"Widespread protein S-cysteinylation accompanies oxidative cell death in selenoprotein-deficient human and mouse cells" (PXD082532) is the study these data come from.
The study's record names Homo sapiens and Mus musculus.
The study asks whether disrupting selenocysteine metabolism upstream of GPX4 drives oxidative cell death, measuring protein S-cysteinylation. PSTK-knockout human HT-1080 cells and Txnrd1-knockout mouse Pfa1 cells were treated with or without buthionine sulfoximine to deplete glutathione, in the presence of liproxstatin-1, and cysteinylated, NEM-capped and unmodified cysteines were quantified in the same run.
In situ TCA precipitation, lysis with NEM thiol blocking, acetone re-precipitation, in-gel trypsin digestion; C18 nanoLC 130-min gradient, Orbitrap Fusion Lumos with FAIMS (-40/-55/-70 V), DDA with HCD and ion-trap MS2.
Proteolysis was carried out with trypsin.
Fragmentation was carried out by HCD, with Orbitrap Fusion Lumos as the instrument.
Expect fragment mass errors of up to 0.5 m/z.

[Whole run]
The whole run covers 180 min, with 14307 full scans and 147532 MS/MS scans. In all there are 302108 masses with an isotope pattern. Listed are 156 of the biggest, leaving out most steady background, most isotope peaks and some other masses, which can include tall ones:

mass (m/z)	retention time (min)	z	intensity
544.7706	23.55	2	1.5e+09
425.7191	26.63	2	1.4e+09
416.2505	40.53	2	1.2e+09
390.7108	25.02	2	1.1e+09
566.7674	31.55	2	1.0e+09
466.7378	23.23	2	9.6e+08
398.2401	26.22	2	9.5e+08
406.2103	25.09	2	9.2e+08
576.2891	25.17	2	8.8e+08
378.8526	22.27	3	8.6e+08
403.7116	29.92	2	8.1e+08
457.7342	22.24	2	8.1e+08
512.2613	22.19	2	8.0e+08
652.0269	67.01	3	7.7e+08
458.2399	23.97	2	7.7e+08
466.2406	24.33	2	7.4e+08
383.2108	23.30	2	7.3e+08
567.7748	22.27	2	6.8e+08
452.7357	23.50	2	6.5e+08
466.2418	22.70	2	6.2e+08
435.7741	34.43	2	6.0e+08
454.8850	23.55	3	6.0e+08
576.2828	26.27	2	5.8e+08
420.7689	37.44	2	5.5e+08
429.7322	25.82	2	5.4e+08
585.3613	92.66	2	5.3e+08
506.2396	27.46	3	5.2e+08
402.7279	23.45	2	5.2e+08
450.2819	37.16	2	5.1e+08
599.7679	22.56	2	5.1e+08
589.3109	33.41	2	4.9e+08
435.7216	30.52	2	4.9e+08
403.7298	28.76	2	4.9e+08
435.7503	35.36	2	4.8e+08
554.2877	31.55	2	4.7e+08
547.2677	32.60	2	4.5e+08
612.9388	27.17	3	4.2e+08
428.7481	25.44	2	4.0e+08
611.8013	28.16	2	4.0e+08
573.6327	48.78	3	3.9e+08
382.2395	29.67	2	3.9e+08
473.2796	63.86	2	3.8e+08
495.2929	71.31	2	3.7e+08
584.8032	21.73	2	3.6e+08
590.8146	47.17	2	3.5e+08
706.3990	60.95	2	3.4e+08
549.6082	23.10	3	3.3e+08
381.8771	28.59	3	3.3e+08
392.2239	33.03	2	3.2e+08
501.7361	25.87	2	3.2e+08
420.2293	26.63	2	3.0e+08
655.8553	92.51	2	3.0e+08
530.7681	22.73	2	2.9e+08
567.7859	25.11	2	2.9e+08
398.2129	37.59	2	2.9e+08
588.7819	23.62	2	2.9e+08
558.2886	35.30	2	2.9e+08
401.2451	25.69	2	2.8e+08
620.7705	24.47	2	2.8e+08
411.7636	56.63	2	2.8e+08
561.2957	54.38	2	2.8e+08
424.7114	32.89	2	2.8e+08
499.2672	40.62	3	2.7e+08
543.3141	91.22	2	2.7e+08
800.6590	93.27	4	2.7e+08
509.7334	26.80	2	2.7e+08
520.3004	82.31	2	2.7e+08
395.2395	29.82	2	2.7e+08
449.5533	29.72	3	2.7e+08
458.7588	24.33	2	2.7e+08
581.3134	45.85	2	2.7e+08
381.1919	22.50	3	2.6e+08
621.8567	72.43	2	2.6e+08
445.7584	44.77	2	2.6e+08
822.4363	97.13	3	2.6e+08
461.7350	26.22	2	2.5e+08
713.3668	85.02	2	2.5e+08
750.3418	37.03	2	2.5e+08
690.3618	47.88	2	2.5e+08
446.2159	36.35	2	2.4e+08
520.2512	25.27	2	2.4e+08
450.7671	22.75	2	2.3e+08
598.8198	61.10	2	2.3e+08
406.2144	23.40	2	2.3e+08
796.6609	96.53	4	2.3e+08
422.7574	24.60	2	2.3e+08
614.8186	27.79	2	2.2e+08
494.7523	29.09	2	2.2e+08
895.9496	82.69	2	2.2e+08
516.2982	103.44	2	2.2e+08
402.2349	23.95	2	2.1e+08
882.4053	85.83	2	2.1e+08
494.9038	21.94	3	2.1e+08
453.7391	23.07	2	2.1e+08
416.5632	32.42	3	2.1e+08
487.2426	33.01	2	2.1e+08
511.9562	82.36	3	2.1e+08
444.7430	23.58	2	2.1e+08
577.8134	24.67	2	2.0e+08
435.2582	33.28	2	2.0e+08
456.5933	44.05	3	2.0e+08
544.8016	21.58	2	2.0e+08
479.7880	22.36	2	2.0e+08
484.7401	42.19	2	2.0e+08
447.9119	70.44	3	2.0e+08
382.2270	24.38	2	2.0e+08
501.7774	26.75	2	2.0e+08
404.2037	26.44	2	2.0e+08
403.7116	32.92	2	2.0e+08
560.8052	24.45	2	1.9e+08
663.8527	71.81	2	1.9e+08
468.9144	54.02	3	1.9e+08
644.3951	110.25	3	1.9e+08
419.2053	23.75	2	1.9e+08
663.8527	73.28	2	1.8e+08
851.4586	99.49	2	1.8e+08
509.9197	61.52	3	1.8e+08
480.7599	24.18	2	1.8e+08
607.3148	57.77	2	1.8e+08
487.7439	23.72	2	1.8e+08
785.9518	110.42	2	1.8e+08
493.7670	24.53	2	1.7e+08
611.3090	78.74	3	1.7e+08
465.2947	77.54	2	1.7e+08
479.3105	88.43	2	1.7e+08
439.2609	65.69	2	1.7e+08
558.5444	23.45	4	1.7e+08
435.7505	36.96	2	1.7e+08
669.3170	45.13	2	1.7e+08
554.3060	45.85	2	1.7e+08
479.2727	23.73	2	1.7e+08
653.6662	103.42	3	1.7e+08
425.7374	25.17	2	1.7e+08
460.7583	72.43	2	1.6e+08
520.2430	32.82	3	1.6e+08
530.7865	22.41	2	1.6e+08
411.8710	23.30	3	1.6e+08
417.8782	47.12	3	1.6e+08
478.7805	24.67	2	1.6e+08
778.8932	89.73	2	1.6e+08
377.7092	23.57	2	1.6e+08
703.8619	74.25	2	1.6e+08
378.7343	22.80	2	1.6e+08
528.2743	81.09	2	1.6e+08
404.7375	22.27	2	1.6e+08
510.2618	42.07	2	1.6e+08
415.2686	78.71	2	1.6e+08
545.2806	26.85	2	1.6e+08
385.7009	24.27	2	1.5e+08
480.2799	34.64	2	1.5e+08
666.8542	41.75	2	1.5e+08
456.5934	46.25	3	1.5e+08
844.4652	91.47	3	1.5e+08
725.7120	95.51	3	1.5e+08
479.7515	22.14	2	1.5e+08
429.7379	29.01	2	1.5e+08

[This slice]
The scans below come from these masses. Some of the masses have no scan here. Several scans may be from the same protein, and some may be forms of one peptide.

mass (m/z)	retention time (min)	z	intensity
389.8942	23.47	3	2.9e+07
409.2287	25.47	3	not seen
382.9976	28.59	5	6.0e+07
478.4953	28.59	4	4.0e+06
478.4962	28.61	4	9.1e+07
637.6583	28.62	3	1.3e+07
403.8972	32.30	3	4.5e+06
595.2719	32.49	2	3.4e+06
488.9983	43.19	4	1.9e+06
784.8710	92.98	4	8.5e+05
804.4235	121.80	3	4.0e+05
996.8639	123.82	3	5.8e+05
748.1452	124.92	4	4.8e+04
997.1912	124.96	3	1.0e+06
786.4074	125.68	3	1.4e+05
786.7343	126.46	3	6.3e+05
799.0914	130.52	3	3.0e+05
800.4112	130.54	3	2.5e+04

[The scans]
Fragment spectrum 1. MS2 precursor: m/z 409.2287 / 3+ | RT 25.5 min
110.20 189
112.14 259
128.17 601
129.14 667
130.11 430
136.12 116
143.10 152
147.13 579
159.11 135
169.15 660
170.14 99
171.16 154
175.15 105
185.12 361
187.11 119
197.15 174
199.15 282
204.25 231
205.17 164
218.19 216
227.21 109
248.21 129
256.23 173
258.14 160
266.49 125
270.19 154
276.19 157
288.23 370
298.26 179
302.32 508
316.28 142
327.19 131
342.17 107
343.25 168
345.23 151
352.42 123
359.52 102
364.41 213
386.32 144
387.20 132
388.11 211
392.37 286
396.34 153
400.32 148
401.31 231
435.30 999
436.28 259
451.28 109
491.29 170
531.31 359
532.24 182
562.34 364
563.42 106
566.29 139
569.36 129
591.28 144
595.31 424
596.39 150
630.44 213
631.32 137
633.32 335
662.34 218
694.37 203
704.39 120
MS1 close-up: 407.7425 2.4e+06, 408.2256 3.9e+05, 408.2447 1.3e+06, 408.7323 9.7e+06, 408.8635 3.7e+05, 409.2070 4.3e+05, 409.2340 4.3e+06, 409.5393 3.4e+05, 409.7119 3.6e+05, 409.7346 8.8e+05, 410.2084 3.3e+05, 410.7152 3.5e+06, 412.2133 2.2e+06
Matched peaks: 147.13 (y1+ +K) | 595.31 (y5+) | 694.37 (y6+ +V) | 396.34 (y7++ +P) | 199.15 (b1+ +(+42.01)-R) | 435.30 (b3+ +VH) | 218.19 (b3++) | 316.28 (b5++ +PV) | 129.14 (y1-H2O+) | 491.29 (y4-NH3+) | 531.31 (b9-H2O++) | 171.16 (a1+) | 270.19 (a2+) | 298.26 (b2+ or y5++) | 110.20 (imm(H)) | 436.28 (b3+ isotope) | 596.39 (y5+ isotope)
Best hit: (+42.01)-RVHPVSTM(+15.99)IK (0.85)
Source protein: L-lactate dehydrogenase A chain (LDHA, P00338, Homo sapiens)

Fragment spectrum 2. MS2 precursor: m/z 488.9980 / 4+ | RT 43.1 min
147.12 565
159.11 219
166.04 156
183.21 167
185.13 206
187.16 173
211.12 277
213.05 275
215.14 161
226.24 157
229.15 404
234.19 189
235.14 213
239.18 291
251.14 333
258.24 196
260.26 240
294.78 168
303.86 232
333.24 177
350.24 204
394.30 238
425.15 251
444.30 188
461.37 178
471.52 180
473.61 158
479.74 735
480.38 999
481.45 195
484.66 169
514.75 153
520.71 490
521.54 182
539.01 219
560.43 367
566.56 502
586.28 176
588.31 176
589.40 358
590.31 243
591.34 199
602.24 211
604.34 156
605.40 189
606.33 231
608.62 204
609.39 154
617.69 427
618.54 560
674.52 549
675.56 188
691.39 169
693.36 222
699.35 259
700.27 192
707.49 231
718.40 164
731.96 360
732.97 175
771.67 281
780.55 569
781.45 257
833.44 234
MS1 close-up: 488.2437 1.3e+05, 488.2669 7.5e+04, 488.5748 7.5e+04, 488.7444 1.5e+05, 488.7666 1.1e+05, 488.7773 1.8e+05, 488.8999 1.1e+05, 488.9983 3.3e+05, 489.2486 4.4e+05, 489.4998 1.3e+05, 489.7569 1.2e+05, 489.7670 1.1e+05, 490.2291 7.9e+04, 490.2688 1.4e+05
Matched peaks: 147.12 (y1+ +K) | 333.24 (y2+ +W) | 461.37 (y3+ +Q) | 718.40 (y5+ +KE) | 833.44 (y6+ +D) | 539.01 (y8++ +DK) | 589.40 (y9++ +T) | 617.69 (y10++ +G) | 674.52 (y11++ +L) | 731.96 (y12++ +D) | 780.55 (y13++ +P) | 520.71 (y13+++) | 566.56 (y14+++ +H) | 394.30 (b3+ +(+42.01)-TLH) | 606.33 (b5+ +PD) | 303.86 (b5++) | 618.54 (b11++) | 239.18 (b2-H2O+) | 588.31 (b5-H2O+) | 229.15 (a2+) | 484.66 (prec-H2O++++) | 159.11 (imm(W))
Best hit: (+42.01)-TLHPDLGTDKDKEQWK (0.80)
Source protein: L-lactate dehydrogenase A chain (LDHA, P00338, Homo sapiens), if the peptide is right

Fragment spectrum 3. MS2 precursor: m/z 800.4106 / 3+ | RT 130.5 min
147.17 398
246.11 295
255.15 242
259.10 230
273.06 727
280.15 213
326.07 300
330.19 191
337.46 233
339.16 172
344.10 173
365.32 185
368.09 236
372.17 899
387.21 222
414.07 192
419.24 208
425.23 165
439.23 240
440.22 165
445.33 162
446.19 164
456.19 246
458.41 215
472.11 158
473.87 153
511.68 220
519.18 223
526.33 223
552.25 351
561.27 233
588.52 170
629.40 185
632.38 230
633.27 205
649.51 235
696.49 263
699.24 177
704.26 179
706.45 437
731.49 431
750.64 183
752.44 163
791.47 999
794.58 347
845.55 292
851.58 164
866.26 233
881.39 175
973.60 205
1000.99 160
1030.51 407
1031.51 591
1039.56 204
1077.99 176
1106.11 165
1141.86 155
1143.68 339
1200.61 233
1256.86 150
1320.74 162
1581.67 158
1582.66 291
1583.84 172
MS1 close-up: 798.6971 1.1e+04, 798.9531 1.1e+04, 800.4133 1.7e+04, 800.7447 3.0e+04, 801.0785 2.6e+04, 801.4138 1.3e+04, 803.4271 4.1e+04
Matched peaks: 147.17 (y1+ +K) | 246.11 (y2+ +V) | 561.27 (y5+ +SDL) | 731.49 (y7+ +GI) | 845.55 (y8+ +N) | 973.60 (y9+ +Q) | 1030.51 (y10+ +G) | 1143.68 (y11+ +L) | 1256.86 (y12+ +I) | 791.47 (y14++ +PC(+125.05)) | 273.06 (b2+ +(+42.01)-DD) | 372.17 (b3+ +V) | 519.18 (b4+ +F) | 632.38 (b5+ +L) | 458.41 (b8++ +SVP) | 1077.99 (b19++) | 255.15 (b2-H2O+) | 344.10 (a3+) | 794.58 (prec-H2O+++)
Best hit: (+42.01)-DDVFLSVPC(+125.05)ILGQNGISDLVK (0.80)
Source protein: L-lactate dehydrogenase A chain (LDHA, P00338, Homo sapiens), if the peptide is right

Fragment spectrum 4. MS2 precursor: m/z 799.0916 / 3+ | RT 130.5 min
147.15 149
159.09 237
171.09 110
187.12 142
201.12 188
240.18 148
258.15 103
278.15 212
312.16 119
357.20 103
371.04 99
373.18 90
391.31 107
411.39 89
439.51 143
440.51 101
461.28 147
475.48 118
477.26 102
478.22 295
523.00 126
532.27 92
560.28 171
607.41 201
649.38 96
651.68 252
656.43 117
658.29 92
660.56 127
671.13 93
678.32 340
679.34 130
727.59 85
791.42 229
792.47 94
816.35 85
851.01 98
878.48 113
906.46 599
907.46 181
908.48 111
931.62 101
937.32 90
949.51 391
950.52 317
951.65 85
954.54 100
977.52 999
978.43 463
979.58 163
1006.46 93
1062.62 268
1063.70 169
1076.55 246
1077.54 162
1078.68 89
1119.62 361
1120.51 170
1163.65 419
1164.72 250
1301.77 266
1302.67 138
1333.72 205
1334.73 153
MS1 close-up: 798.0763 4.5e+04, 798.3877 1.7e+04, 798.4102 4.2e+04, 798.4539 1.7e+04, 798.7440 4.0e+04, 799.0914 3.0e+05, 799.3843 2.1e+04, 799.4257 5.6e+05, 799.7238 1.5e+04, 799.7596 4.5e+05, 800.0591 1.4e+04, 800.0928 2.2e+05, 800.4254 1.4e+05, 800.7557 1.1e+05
Matched peaks: 147.15 (y1+ +K) | 278.15 (y2+ +M) | 391.31 (y3+ +I) | 478.22 (y4+ +S) | 607.41 (y5+ +E) | 678.32 (y6+ +A) | 791.42 (y7+ +L) | 906.46 (y8+ +D) | 977.52 (y9+ +A) | 1076.55 (y10+ +V) | 1163.65 (y11+ +S) | 1333.72 (y13+ +GL) | 171.09 (b3++ +(+42.01)-LKG) | 878.48 (b7+) | 949.51 (b8+ +A) | 475.48 (b8++) | 1062.62 (b9+ +I) | 1119.62 (b10+ +G) | 560.28 (b10++) | 660.56 (b12++ +LS) | 461.28 (y4-NH3+) | 159.09 (imm(W)) | 679.34 (y6+ isotope) | 792.47 (y7+ isotope) | 907.46 (y8+ isotope) | 978.43 (y9+ isotope) | 1063.70 (b9+ isotope) | 1077.54 (y10+ isotope) | 1164.72 (y11+ isotope) | 1334.73 (y13+ isotope)
Best hit: (+42.01)-LKGYTSWAIGLSVADLAESIMK (0.50)
Source protein: L-lactate dehydrogenase A chain (LDHA, P00338, Homo sapiens), if the peptide is right

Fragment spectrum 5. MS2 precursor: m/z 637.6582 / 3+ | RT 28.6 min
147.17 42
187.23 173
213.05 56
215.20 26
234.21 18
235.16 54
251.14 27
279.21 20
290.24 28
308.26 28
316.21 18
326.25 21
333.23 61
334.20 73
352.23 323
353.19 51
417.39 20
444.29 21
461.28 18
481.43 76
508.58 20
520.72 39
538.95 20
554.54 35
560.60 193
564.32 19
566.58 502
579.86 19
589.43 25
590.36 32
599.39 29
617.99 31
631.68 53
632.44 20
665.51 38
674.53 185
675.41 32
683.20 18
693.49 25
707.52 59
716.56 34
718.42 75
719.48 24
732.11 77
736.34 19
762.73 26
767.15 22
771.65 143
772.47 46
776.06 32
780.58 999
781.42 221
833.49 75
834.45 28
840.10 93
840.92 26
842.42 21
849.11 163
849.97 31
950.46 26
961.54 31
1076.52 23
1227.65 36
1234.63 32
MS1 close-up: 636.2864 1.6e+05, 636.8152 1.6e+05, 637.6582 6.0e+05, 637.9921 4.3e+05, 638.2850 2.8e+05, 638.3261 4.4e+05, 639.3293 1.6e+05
Matched peaks: 147.17 (y1+ +K) | 333.23 (y2+ +W) | 461.28 (y3+ +Q) | 590.36 (y4+ +E) | 718.42 (y5+ +K) | 833.49 (y6+ +D) | 417.39 (y6++) | 961.54 (y7+ +K) | 481.43 (y7++) | 1076.52 (y8+ +D) | 589.43 (y9++ +T) | 1234.63 (y10+ +G) | 617.99 (y10++) | 674.53 (y11++ +L) | 732.11 (y12++ +D) | 780.58 (y13++ +P) | 849.11 (y14++ +H) | 566.58 (y14+++) | 215.20 (b2+ +TL) | 352.23 (b3+ +H) | 564.32 (b5+ +PD) | 950.46 (b9+) | 771.65 (y13-H2O++) | 840.10 (y14-H2O++) | 334.20 (b3-H2O+) | 187.23 (a2+) | 560.60 (y14-H2O+++ or y14-NH3+++) | 353.19 (b3+ isotope) | 719.48 (y5+ isotope) | 834.45 (y6+ isotope)
Best hit: TLHPDLGTDKDKEQWK (0.99)
Source protein: L-lactate dehydrogenase A chain (LDHA, P00338, Homo sapiens)

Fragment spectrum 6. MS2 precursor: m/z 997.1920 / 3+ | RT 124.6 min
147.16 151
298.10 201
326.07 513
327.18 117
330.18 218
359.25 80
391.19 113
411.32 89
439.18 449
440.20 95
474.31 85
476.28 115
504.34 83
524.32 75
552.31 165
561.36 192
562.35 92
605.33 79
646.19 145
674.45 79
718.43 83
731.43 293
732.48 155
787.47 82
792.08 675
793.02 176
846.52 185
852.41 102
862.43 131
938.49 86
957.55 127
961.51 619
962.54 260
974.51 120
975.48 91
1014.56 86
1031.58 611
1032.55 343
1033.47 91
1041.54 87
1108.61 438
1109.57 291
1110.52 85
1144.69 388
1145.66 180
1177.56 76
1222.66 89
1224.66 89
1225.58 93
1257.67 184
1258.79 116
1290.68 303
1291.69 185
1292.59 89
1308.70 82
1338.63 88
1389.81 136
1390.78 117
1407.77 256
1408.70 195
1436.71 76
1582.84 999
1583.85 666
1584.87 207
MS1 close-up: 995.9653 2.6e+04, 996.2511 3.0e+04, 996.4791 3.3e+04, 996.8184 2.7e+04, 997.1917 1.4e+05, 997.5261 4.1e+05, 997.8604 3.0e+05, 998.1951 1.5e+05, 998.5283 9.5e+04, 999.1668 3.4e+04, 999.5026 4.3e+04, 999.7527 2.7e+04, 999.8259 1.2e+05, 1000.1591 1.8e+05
Matched peaks: 147.16 (y1+ +K) | 359.25 (y3+ +LV) | 474.31 (y4+ +D) | 561.36 (y5+ +S) | 674.45 (y6+ +I) | 731.43 (y7+ +G) | 846.52 (y8+ +N(+0.98)) | 974.51 (y9+ +Q) | 1031.58 (y10+ +G) | 1144.69 (y11+ +L) | 1257.67 (y12+ +I) | 1582.84 (y14+ +PC(+125.05)) | 792.08 (y14++) | 391.19 (b4+) | 504.34 (b5+ +I) | 862.43 (b8+ +KDD) | 961.51 (b9+ +V) | 1108.61 (b10+ +F) | 1308.70 (b12+ +LS) | 1407.77 (b13+ +V) | 957.55 (y9-NH3+) | 1014.56 (y10-NH3+) | 1290.68 (b12-H2O+) | 1389.81 (b13-H2O+) | 476.28 (a5+) | 562.35 (y5+ isotope) | 732.48 (y7+ isotope) | 962.54 (b9+ isotope) | 975.48 (y9+ isotope) | 1032.55 (y10+ isotope) | 1109.57 (b10+ isotope) | 1145.66 (y11+ isotope) | 1390.78 (b13-H2O+ isotope) | 1408.70 (b13+ isotope) | 1583.85 (y14+ isotope)
Best hit: GLYGIKDDVFLSVPC(+125.05)ILGQN(+0.98)GISDLVK (0.95)
Source protein: L-lactate dehydrogenase A chain (LDHA, P00338, Homo sapiens)

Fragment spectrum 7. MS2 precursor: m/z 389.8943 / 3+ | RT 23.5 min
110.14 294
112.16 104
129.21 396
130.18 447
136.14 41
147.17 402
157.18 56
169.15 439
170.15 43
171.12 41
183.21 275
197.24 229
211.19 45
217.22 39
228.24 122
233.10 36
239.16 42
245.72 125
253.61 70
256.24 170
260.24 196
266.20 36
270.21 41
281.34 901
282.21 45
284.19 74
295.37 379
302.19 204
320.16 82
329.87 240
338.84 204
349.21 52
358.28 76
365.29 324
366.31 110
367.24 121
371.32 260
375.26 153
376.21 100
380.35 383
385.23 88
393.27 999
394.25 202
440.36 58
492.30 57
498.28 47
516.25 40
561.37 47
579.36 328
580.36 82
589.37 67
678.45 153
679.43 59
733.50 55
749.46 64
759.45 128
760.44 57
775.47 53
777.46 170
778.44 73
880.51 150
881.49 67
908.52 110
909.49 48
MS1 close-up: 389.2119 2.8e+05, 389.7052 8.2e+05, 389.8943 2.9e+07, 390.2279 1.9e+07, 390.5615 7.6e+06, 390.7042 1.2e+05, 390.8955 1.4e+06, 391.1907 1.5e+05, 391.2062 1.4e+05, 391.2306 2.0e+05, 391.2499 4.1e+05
Matched peaks: 147.17 (y1+ +K) | 260.24 (y2+ +I) | 492.30 (y4+ +TM) | 579.36 (y5+ +S) | 678.45 (y6+ +V) | 775.47 (y7+ +P) | 256.24 (b2+ +RV) | 393.27 (b3+ +H) | 245.72 (b4++ +P) | 589.37 (b5+ +V) | 295.37 (b5++) | 338.84 (b6++ +S) | 777.46 (b7+ +T) | 908.52 (b8+ +M) | 281.34 (y5-H2O++) | 239.16 (b2-NH3+) | 375.26 (b3-H2O+) | 329.87 (b6-H2O++) | 759.45 (b7-H2O+) | 380.35 (b7-H2O++) | 228.24 (a2+) | 365.29 (a3+) | 129.21 (a1+ or y1-H2O+) | 197.24 (b3++ or b5+++) | 110.14 (imm(H)) | 394.25 (b3+ isotope) | 580.36 (y5+ isotope) | 679.43 (y6+ isotope) | 778.44 (b7+ isotope) | 909.49 (b8+ isotope)
Best hit: RVHPVSTMIK (0.99)
Source protein: L-lactate dehydrogenase A chain (LDHA, P00338, Homo sapiens)

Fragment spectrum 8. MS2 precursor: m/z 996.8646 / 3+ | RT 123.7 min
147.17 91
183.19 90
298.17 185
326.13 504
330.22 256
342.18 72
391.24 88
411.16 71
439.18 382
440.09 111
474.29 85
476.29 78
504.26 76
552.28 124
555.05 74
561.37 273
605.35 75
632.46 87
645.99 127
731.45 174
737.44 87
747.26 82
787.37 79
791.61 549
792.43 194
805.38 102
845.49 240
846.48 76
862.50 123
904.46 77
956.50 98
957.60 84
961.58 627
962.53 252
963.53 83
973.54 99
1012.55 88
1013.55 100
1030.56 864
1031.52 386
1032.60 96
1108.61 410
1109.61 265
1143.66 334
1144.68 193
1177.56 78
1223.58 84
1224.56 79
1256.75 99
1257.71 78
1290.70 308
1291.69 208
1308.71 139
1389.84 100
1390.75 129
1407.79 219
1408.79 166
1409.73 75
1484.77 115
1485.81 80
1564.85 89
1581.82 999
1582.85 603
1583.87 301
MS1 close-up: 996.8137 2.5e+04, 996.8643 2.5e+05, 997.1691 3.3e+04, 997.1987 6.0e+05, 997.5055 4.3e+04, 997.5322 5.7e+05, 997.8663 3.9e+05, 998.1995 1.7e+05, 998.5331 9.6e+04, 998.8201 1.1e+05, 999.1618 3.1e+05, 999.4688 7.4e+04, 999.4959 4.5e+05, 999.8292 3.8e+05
Compared with scan 6, this peptide measures about 0.98 Da lighter. Shared peaks include scan 6's b10+, b12+, b13+, y1+, y4+, y5+, y7+ and y14++.
Matched peaks: 147.17 (y1+ +K) | 474.29 (y4+ +DLV) | 561.37 (y5+ +S) | 731.45 (y7+ +GI) | 845.49 (y8+ +N) | 973.54 (y9+ +Q) | 1030.56 (y10+ +G) | 1143.66 (y11+ +L) | 1256.75 (y12+ +I) | 1484.77 (y13+ +C(+125.05)) | 1581.82 (y14+ +P) | 791.61 (y14++) | 391.24 (b4+) | 504.26 (b5+ +I) | 632.46 (b6+ +K) | 862.50 (b8+ +DD) | 961.58 (b9+ +V) | 1108.61 (b10+ +F) | 555.05 (b10++) | 1308.71 (b12+ +LS) | 1407.79 (b13+ +V) | 342.18 (y3-NH3+) | 956.50 (y9-NH3+) | 1012.55 (y10-H2O+) | 1013.55 (y10-NH3+) | 1564.85 (y14-NH3+) | 1389.84 (b13-H2O+) | 1390.75 (b13-NH3+) | 476.29 (a5+) | 1290.70 (b12-H2O+ or y23-H2O++) | 846.48 (y8+ isotope) | 962.53 (b9+ isotope) | 1031.52 (y10+ isotope) | 1109.61 (b10+ isotope) | 1144.68 (y11+ isotope) | 1257.71 (y12+ isotope) | 1408.79 (b13+ isotope) | 1485.81 (y13+ isotope) | 1582.85 (y14+ isotope)
Best hit: GLYGIKDDVFLSVPC(+125.05)ILGQNGISDLVK (0.99)
Source protein: L-lactate dehydrogenase A chain (LDHA, P00338, Homo sapiens)

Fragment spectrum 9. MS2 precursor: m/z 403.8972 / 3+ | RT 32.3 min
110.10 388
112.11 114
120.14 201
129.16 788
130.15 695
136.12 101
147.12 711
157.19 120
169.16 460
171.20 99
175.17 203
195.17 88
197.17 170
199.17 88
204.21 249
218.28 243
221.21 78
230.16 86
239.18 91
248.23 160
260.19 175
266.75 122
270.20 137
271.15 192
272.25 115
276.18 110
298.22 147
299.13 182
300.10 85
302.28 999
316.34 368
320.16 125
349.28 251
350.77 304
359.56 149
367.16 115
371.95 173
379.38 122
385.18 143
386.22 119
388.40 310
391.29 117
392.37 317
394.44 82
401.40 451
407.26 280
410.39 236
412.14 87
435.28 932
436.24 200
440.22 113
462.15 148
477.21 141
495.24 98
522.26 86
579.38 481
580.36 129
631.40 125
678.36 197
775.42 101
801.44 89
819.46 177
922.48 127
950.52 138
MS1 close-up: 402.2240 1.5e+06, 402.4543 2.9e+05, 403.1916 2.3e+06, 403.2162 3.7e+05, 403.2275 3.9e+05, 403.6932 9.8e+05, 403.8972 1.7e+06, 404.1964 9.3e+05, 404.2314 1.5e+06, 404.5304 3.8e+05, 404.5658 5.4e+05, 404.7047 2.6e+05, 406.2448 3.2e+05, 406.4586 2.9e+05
Compared with scan 1, this peptide measures about 15.99 Da lighter. Shared peaks include that scan's b1+, b3+, b3++, b5++ and y1+. Moved by the same mass, divided by the ion's charge: that scan's y5+ to 579.38, y6+ to 678.36, y7++ to 388.40.
Matched peaks: 147.12 (y1+ +K) | 260.19 (y2+ +I) | 391.29 (y3+ +M) | 579.38 (y5+ +ST) | 678.36 (y6+ +V) | 775.42 (y7+ +P) | 388.40 (y7++) | 199.17 (b1+ +(+42.01)-R) | 298.22 (b2+ +V) | 435.28 (b3+ +H) | 218.28 (b3++) | 266.75 (b4++ +P) | 631.40 (b5+ +V) | 316.34 (b5++) | 819.46 (b7+ +ST) | 410.39 (b7++) | 950.52 (b8+ +M) | 129.16 (y1-H2O+) | 350.77 (b6-H2O++) | 801.44 (b7-H2O+) | 401.40 (b7-H2O++) | 171.20 (a1+) | 270.20 (a2+) | 407.26 (a3+) | 110.10 (imm(H)) | 436.24 (b3+ isotope) | 580.36 (y5+ isotope)
Best hit: (+42.01)-RVHPVSTMIK (0.85)
Source protein: L-lactate dehydrogenase A chain (LDHA, P00338, Homo sapiens)

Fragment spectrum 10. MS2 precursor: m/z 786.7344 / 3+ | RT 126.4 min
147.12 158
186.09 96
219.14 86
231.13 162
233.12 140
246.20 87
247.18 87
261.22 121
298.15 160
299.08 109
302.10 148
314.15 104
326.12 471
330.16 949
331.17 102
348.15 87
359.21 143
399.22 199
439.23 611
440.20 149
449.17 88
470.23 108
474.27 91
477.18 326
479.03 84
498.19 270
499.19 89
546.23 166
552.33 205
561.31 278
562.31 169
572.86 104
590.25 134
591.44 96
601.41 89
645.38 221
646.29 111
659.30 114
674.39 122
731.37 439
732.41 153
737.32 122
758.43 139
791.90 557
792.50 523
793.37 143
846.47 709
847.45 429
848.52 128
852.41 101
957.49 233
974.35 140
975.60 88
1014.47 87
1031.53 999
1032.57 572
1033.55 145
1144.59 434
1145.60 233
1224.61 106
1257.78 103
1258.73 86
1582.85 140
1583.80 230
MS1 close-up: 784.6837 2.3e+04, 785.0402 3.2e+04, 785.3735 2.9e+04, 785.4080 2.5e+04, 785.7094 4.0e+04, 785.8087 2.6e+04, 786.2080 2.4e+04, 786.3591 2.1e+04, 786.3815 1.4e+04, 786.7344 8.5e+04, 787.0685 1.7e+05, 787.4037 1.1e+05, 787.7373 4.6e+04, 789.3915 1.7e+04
Against scan 6, this peptide measures about 631.37 Da lighter. Shared peaks include that scan's y6+, y7+, y8+, y10+, y11+, y12+, y14+ and y14++. Moved by the same mass: scan 6's b8+ to 231.13 (b2+ here), b9+ to 330.16 (b3+ here), b10+ to 477.18 (b4+ here).
Matched peaks: 147.12 (y1+ +K) | 246.20 (y2+ +V) | 359.21 (y3+ +L) | 474.27 (y4+ +D) | 561.31 (y5+ +S) | 674.39 (y6+ +I) | 731.37 (y7+ +G) | 846.47 (y8+ +N(+0.98)) | 1031.53 (y10+ +GQ) | 1144.59 (y11+ +L) | 572.86 (y11++) | 1257.78 (y12+ +I) | 1582.85 (y14+ +PC(+125.05)) | 791.90 (y14++) | 231.13 (b2+ +DD) | 330.16 (b3+ +V) | 477.18 (b4+ +F) | 590.25 (b5+ +L) | 957.49 (y9-NH3+) | 1014.47 (y10-NH3+) | 659.30 (b6-H2O+) | 758.43 (b7-H2O+) | 302.10 (a3+) | 449.17 (a4+) | 732.41 (y7+ isotope) | 847.45 (y8+ isotope) | 1032.57 (y10+ isotope) | 1145.60 (y11+ isotope) | 1258.73 (y12+ isotope)
Best hit: DDVFLSVPC(+125.05)ILGQN(+0.98)GISDLVK (0.98)
Source protein: L-lactate dehydrogenase A chain (LDHA, P00338, Homo sapiens)

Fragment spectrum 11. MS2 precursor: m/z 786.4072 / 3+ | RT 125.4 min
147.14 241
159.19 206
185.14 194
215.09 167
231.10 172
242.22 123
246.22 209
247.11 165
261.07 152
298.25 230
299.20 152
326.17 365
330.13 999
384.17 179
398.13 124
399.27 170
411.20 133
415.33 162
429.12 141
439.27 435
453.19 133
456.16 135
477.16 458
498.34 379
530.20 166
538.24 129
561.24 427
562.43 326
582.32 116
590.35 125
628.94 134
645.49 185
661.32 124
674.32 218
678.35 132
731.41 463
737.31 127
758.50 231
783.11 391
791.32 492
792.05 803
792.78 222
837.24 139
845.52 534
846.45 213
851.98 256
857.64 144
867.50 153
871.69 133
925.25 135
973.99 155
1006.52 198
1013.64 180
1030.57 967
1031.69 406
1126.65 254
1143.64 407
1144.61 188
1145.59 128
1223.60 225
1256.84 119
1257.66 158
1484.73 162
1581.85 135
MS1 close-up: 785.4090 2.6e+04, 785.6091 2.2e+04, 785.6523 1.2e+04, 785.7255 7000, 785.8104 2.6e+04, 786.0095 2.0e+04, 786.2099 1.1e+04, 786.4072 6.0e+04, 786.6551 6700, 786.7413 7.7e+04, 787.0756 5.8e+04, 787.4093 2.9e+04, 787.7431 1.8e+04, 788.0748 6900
Relative to scan 10, the neutral mass is about 0.98 Da lighter. Recurring here: that scan's b3+, b4+, b5+, y1+, y2+, y5+, y6+ and y7+.
Matched peaks: 147.14 (y1+ +K) | 246.22 (y2+ +V) | 561.24 (y5+ +SDL) | 674.32 (y6+ +I) | 731.41 (y7+ +G) | 845.52 (y8+ +N) | 1030.57 (y10+ +GQ) | 1143.64 (y11+ +L) | 1256.84 (y12+ +I) | 628.94 (y12++) | 1484.73 (y13+ +C(+125.05)) | 1581.85 (y14+ +P) | 791.32 (y14++) | 231.10 (b2+ +DD) | 330.13 (b3+ +V) | 477.16 (b4+ +F) | 590.35 (b5+ +L) | 1126.65 (y11-NH3+) | 846.45 (y8+ isotope) | 1031.69 (y10+ isotope) | 1144.61 (y11+ isotope)
Best hit: DDVFLSVPC(+125.05)ILGQNGISDLVK (0.99)
Source protein: L-lactate dehydrogenase A chain (LDHA, P00338, Homo sapiens)

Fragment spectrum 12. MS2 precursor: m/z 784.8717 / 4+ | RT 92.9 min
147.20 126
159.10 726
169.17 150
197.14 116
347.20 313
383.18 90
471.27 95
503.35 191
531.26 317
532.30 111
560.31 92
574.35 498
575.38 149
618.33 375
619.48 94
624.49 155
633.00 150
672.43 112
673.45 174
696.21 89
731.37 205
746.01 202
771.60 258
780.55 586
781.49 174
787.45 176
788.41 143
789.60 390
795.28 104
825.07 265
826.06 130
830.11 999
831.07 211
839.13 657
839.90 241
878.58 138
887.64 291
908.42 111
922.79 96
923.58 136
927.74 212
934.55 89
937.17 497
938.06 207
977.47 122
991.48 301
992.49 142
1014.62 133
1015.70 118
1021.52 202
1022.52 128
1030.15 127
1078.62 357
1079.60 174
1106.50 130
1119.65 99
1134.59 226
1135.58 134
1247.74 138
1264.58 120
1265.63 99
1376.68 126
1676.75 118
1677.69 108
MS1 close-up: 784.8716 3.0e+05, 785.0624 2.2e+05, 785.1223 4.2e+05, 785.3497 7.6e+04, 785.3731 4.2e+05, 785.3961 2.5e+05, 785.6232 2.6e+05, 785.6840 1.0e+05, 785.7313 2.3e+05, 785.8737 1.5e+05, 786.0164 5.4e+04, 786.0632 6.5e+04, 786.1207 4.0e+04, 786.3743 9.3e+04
Matched peaks: 147.20 (y1+ +K) | 347.20 (y3+ +SL) | 503.35 (y5+ +GV) | 574.35 (y6+ +A) | 673.45 (y7+ +V) | 787.45 (y8+ +N) | 934.55 (y9+ +M(+15.99)) | 991.48 (y10+ +G) | 1078.62 (y11+ +S) | 1264.58 (y12+ +W) | 633.00 (y12++) | 731.37 (y14++ +PV) | 696.21 (b5+) | 795.28 (b6+ +V) | 908.42 (b7+ +L) | 746.01 (b13++) | 789.60 (b14++ +S) | 1676.75 (b15+ +V) | 839.13 (b15++) | 887.64 (b16++ +P) | 937.17 (b17++ +V) | 1030.15 (b18++ +W) | 771.60 (y15-H2O++) | 830.11 (b15-H2O++) | 878.58 (b16-H2O++) | 159.10 (imm(W)) | 575.38 (y6+ isotope) | 992.49 (y10+ isotope) | 1079.60 (y11+ isotope) | 1265.63 (y12+ isotope) | 1677.69 (b15+ isotope)
Best hit: SC(+125.05)HGWVLGEHGDSSVPVWSGM(+15.99)NVAGVSLK (0.99)
Source protein: L-lactate dehydrogenase A chain (LDHA, P00338, Homo sapiens)

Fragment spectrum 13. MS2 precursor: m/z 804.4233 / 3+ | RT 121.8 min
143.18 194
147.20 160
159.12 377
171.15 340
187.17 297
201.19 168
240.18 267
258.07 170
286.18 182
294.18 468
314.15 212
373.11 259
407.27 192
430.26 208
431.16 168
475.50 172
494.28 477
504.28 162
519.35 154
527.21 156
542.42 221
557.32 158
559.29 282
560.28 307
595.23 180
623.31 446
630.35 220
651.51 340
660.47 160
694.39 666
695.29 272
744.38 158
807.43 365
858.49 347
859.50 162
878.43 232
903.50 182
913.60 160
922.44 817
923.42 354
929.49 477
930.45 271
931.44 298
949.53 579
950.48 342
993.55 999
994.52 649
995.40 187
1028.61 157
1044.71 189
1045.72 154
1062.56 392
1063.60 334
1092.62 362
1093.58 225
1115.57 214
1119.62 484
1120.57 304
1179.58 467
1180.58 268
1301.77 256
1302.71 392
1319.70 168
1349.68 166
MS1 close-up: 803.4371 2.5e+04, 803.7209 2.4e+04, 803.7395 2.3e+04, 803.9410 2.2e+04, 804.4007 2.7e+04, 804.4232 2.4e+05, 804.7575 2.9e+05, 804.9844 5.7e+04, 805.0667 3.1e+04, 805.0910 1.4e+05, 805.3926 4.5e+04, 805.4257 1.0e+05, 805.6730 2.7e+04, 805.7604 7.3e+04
Matched peaks: 147.20 (y1+ +K) | 294.18 (y2+ +M(+15.99)) | 407.27 (y3+ +I) | 494.28 (y4+ +S) | 623.31 (y5+ +E) | 694.39 (y6+ +A) | 807.43 (y7+ +L) | 922.44 (y8+ +D) | 993.55 (y9+ +A) | 1092.62 (y10+ +V) | 1179.58 (y11+ +S) | 1349.68 (y13+ +GL) | 171.15 (b3++ +(+42.01)-LKG) | 504.28 (b4+ +Y) | 878.43 (b7+ +TSW) | 949.53 (b8+ +A) | 475.50 (b8++) | 1062.56 (b9+ +I) | 1119.62 (b10+ +G) | 560.28 (b10++) | 1319.70 (b12+ +LS) | 660.47 (b12++) | 931.44 (b8-H2O+) | 651.51 (b12-H2O++) | 159.12 (imm(W)) | 695.29 (y6+ isotope) | 923.42 (y8+ isotope) | 950.48 (b8+ isotope) | 994.52 (y9+ isotope) | 1063.60 (b9+ isotope) | 1093.58 (y10+ isotope) | 1120.57 (b10+ isotope) | 1180.58 (y11+ isotope)
Best hit: (+42.01)-LKGYTSWAIGLSVADLAESIM(+15.99)K (0.35)
Source protein: L-lactate dehydrogenase A chain (LDHA, P00338, Homo sapiens), if the peptide is right

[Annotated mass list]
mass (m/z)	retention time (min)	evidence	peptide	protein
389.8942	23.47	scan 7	RVHPVSTMIK	LDHA
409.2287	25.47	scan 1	(+42.01)-RVHPVSTM(+15.99)IK	LDHA
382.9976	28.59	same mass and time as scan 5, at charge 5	TLHPDLGTDKDKEQWK	LDHA
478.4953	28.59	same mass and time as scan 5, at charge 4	TLHPDLGTDKDKEQWK	LDHA
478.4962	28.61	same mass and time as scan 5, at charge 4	TLHPDLGTDKDKEQWK	LDHA
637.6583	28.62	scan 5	TLHPDLGTDKDKEQWK	LDHA
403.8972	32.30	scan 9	(+42.01)-RVHPVSTMIK	LDHA
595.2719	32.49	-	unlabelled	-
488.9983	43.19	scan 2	(+42.01)-TLHPDLGTDKDKEQWK (uncertain)	LDHA, if the peptide is right
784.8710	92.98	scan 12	SC(+125.05)HGWVLGEHGDSSVPVWSGM(+15.99)NVAGVSLK	LDHA
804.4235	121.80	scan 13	(+42.01)-LKGYTSWAIGLSVADLAESIM(+15.99)K (only a guess)	LDHA, if the peptide is right
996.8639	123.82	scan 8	GLYGIKDDVFLSVPC(+125.05)ILGQNGISDLVK	LDHA
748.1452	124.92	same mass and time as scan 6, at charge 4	GLYGIKDDVFLSVPC(+125.05)ILGQN(+0.98)GISDLVK	LDHA
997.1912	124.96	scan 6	GLYGIKDDVFLSVPC(+125.05)ILGQN(+0.98)GISDLVK	LDHA
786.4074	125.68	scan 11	DDVFLSVPC(+125.05)ILGQNGISDLVK	LDHA
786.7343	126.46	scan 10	DDVFLSVPC(+125.05)ILGQN(+0.98)GISDLVK	LDHA
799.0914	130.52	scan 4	(+42.01)-LKGYTSWAIGLSVADLAESIMK (only a guess)	LDHA, if the peptide is right
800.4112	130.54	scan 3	(+42.01)-DDVFLSVPC(+125.05)ILGQNGISDLVK (uncertain)	LDHA, if the peptide is right

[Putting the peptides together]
- Scans 1, 5, 6, 7, 8, 9, 10, 11 and 12: 5 peptides of L-lactate dehydrogenase A chain (LDHA, P00338, Homo sapiens). These scans cover residues 184-228 and 269-305 of its 332 residues. Scans 2, 3, 4 and 13 may belong here too.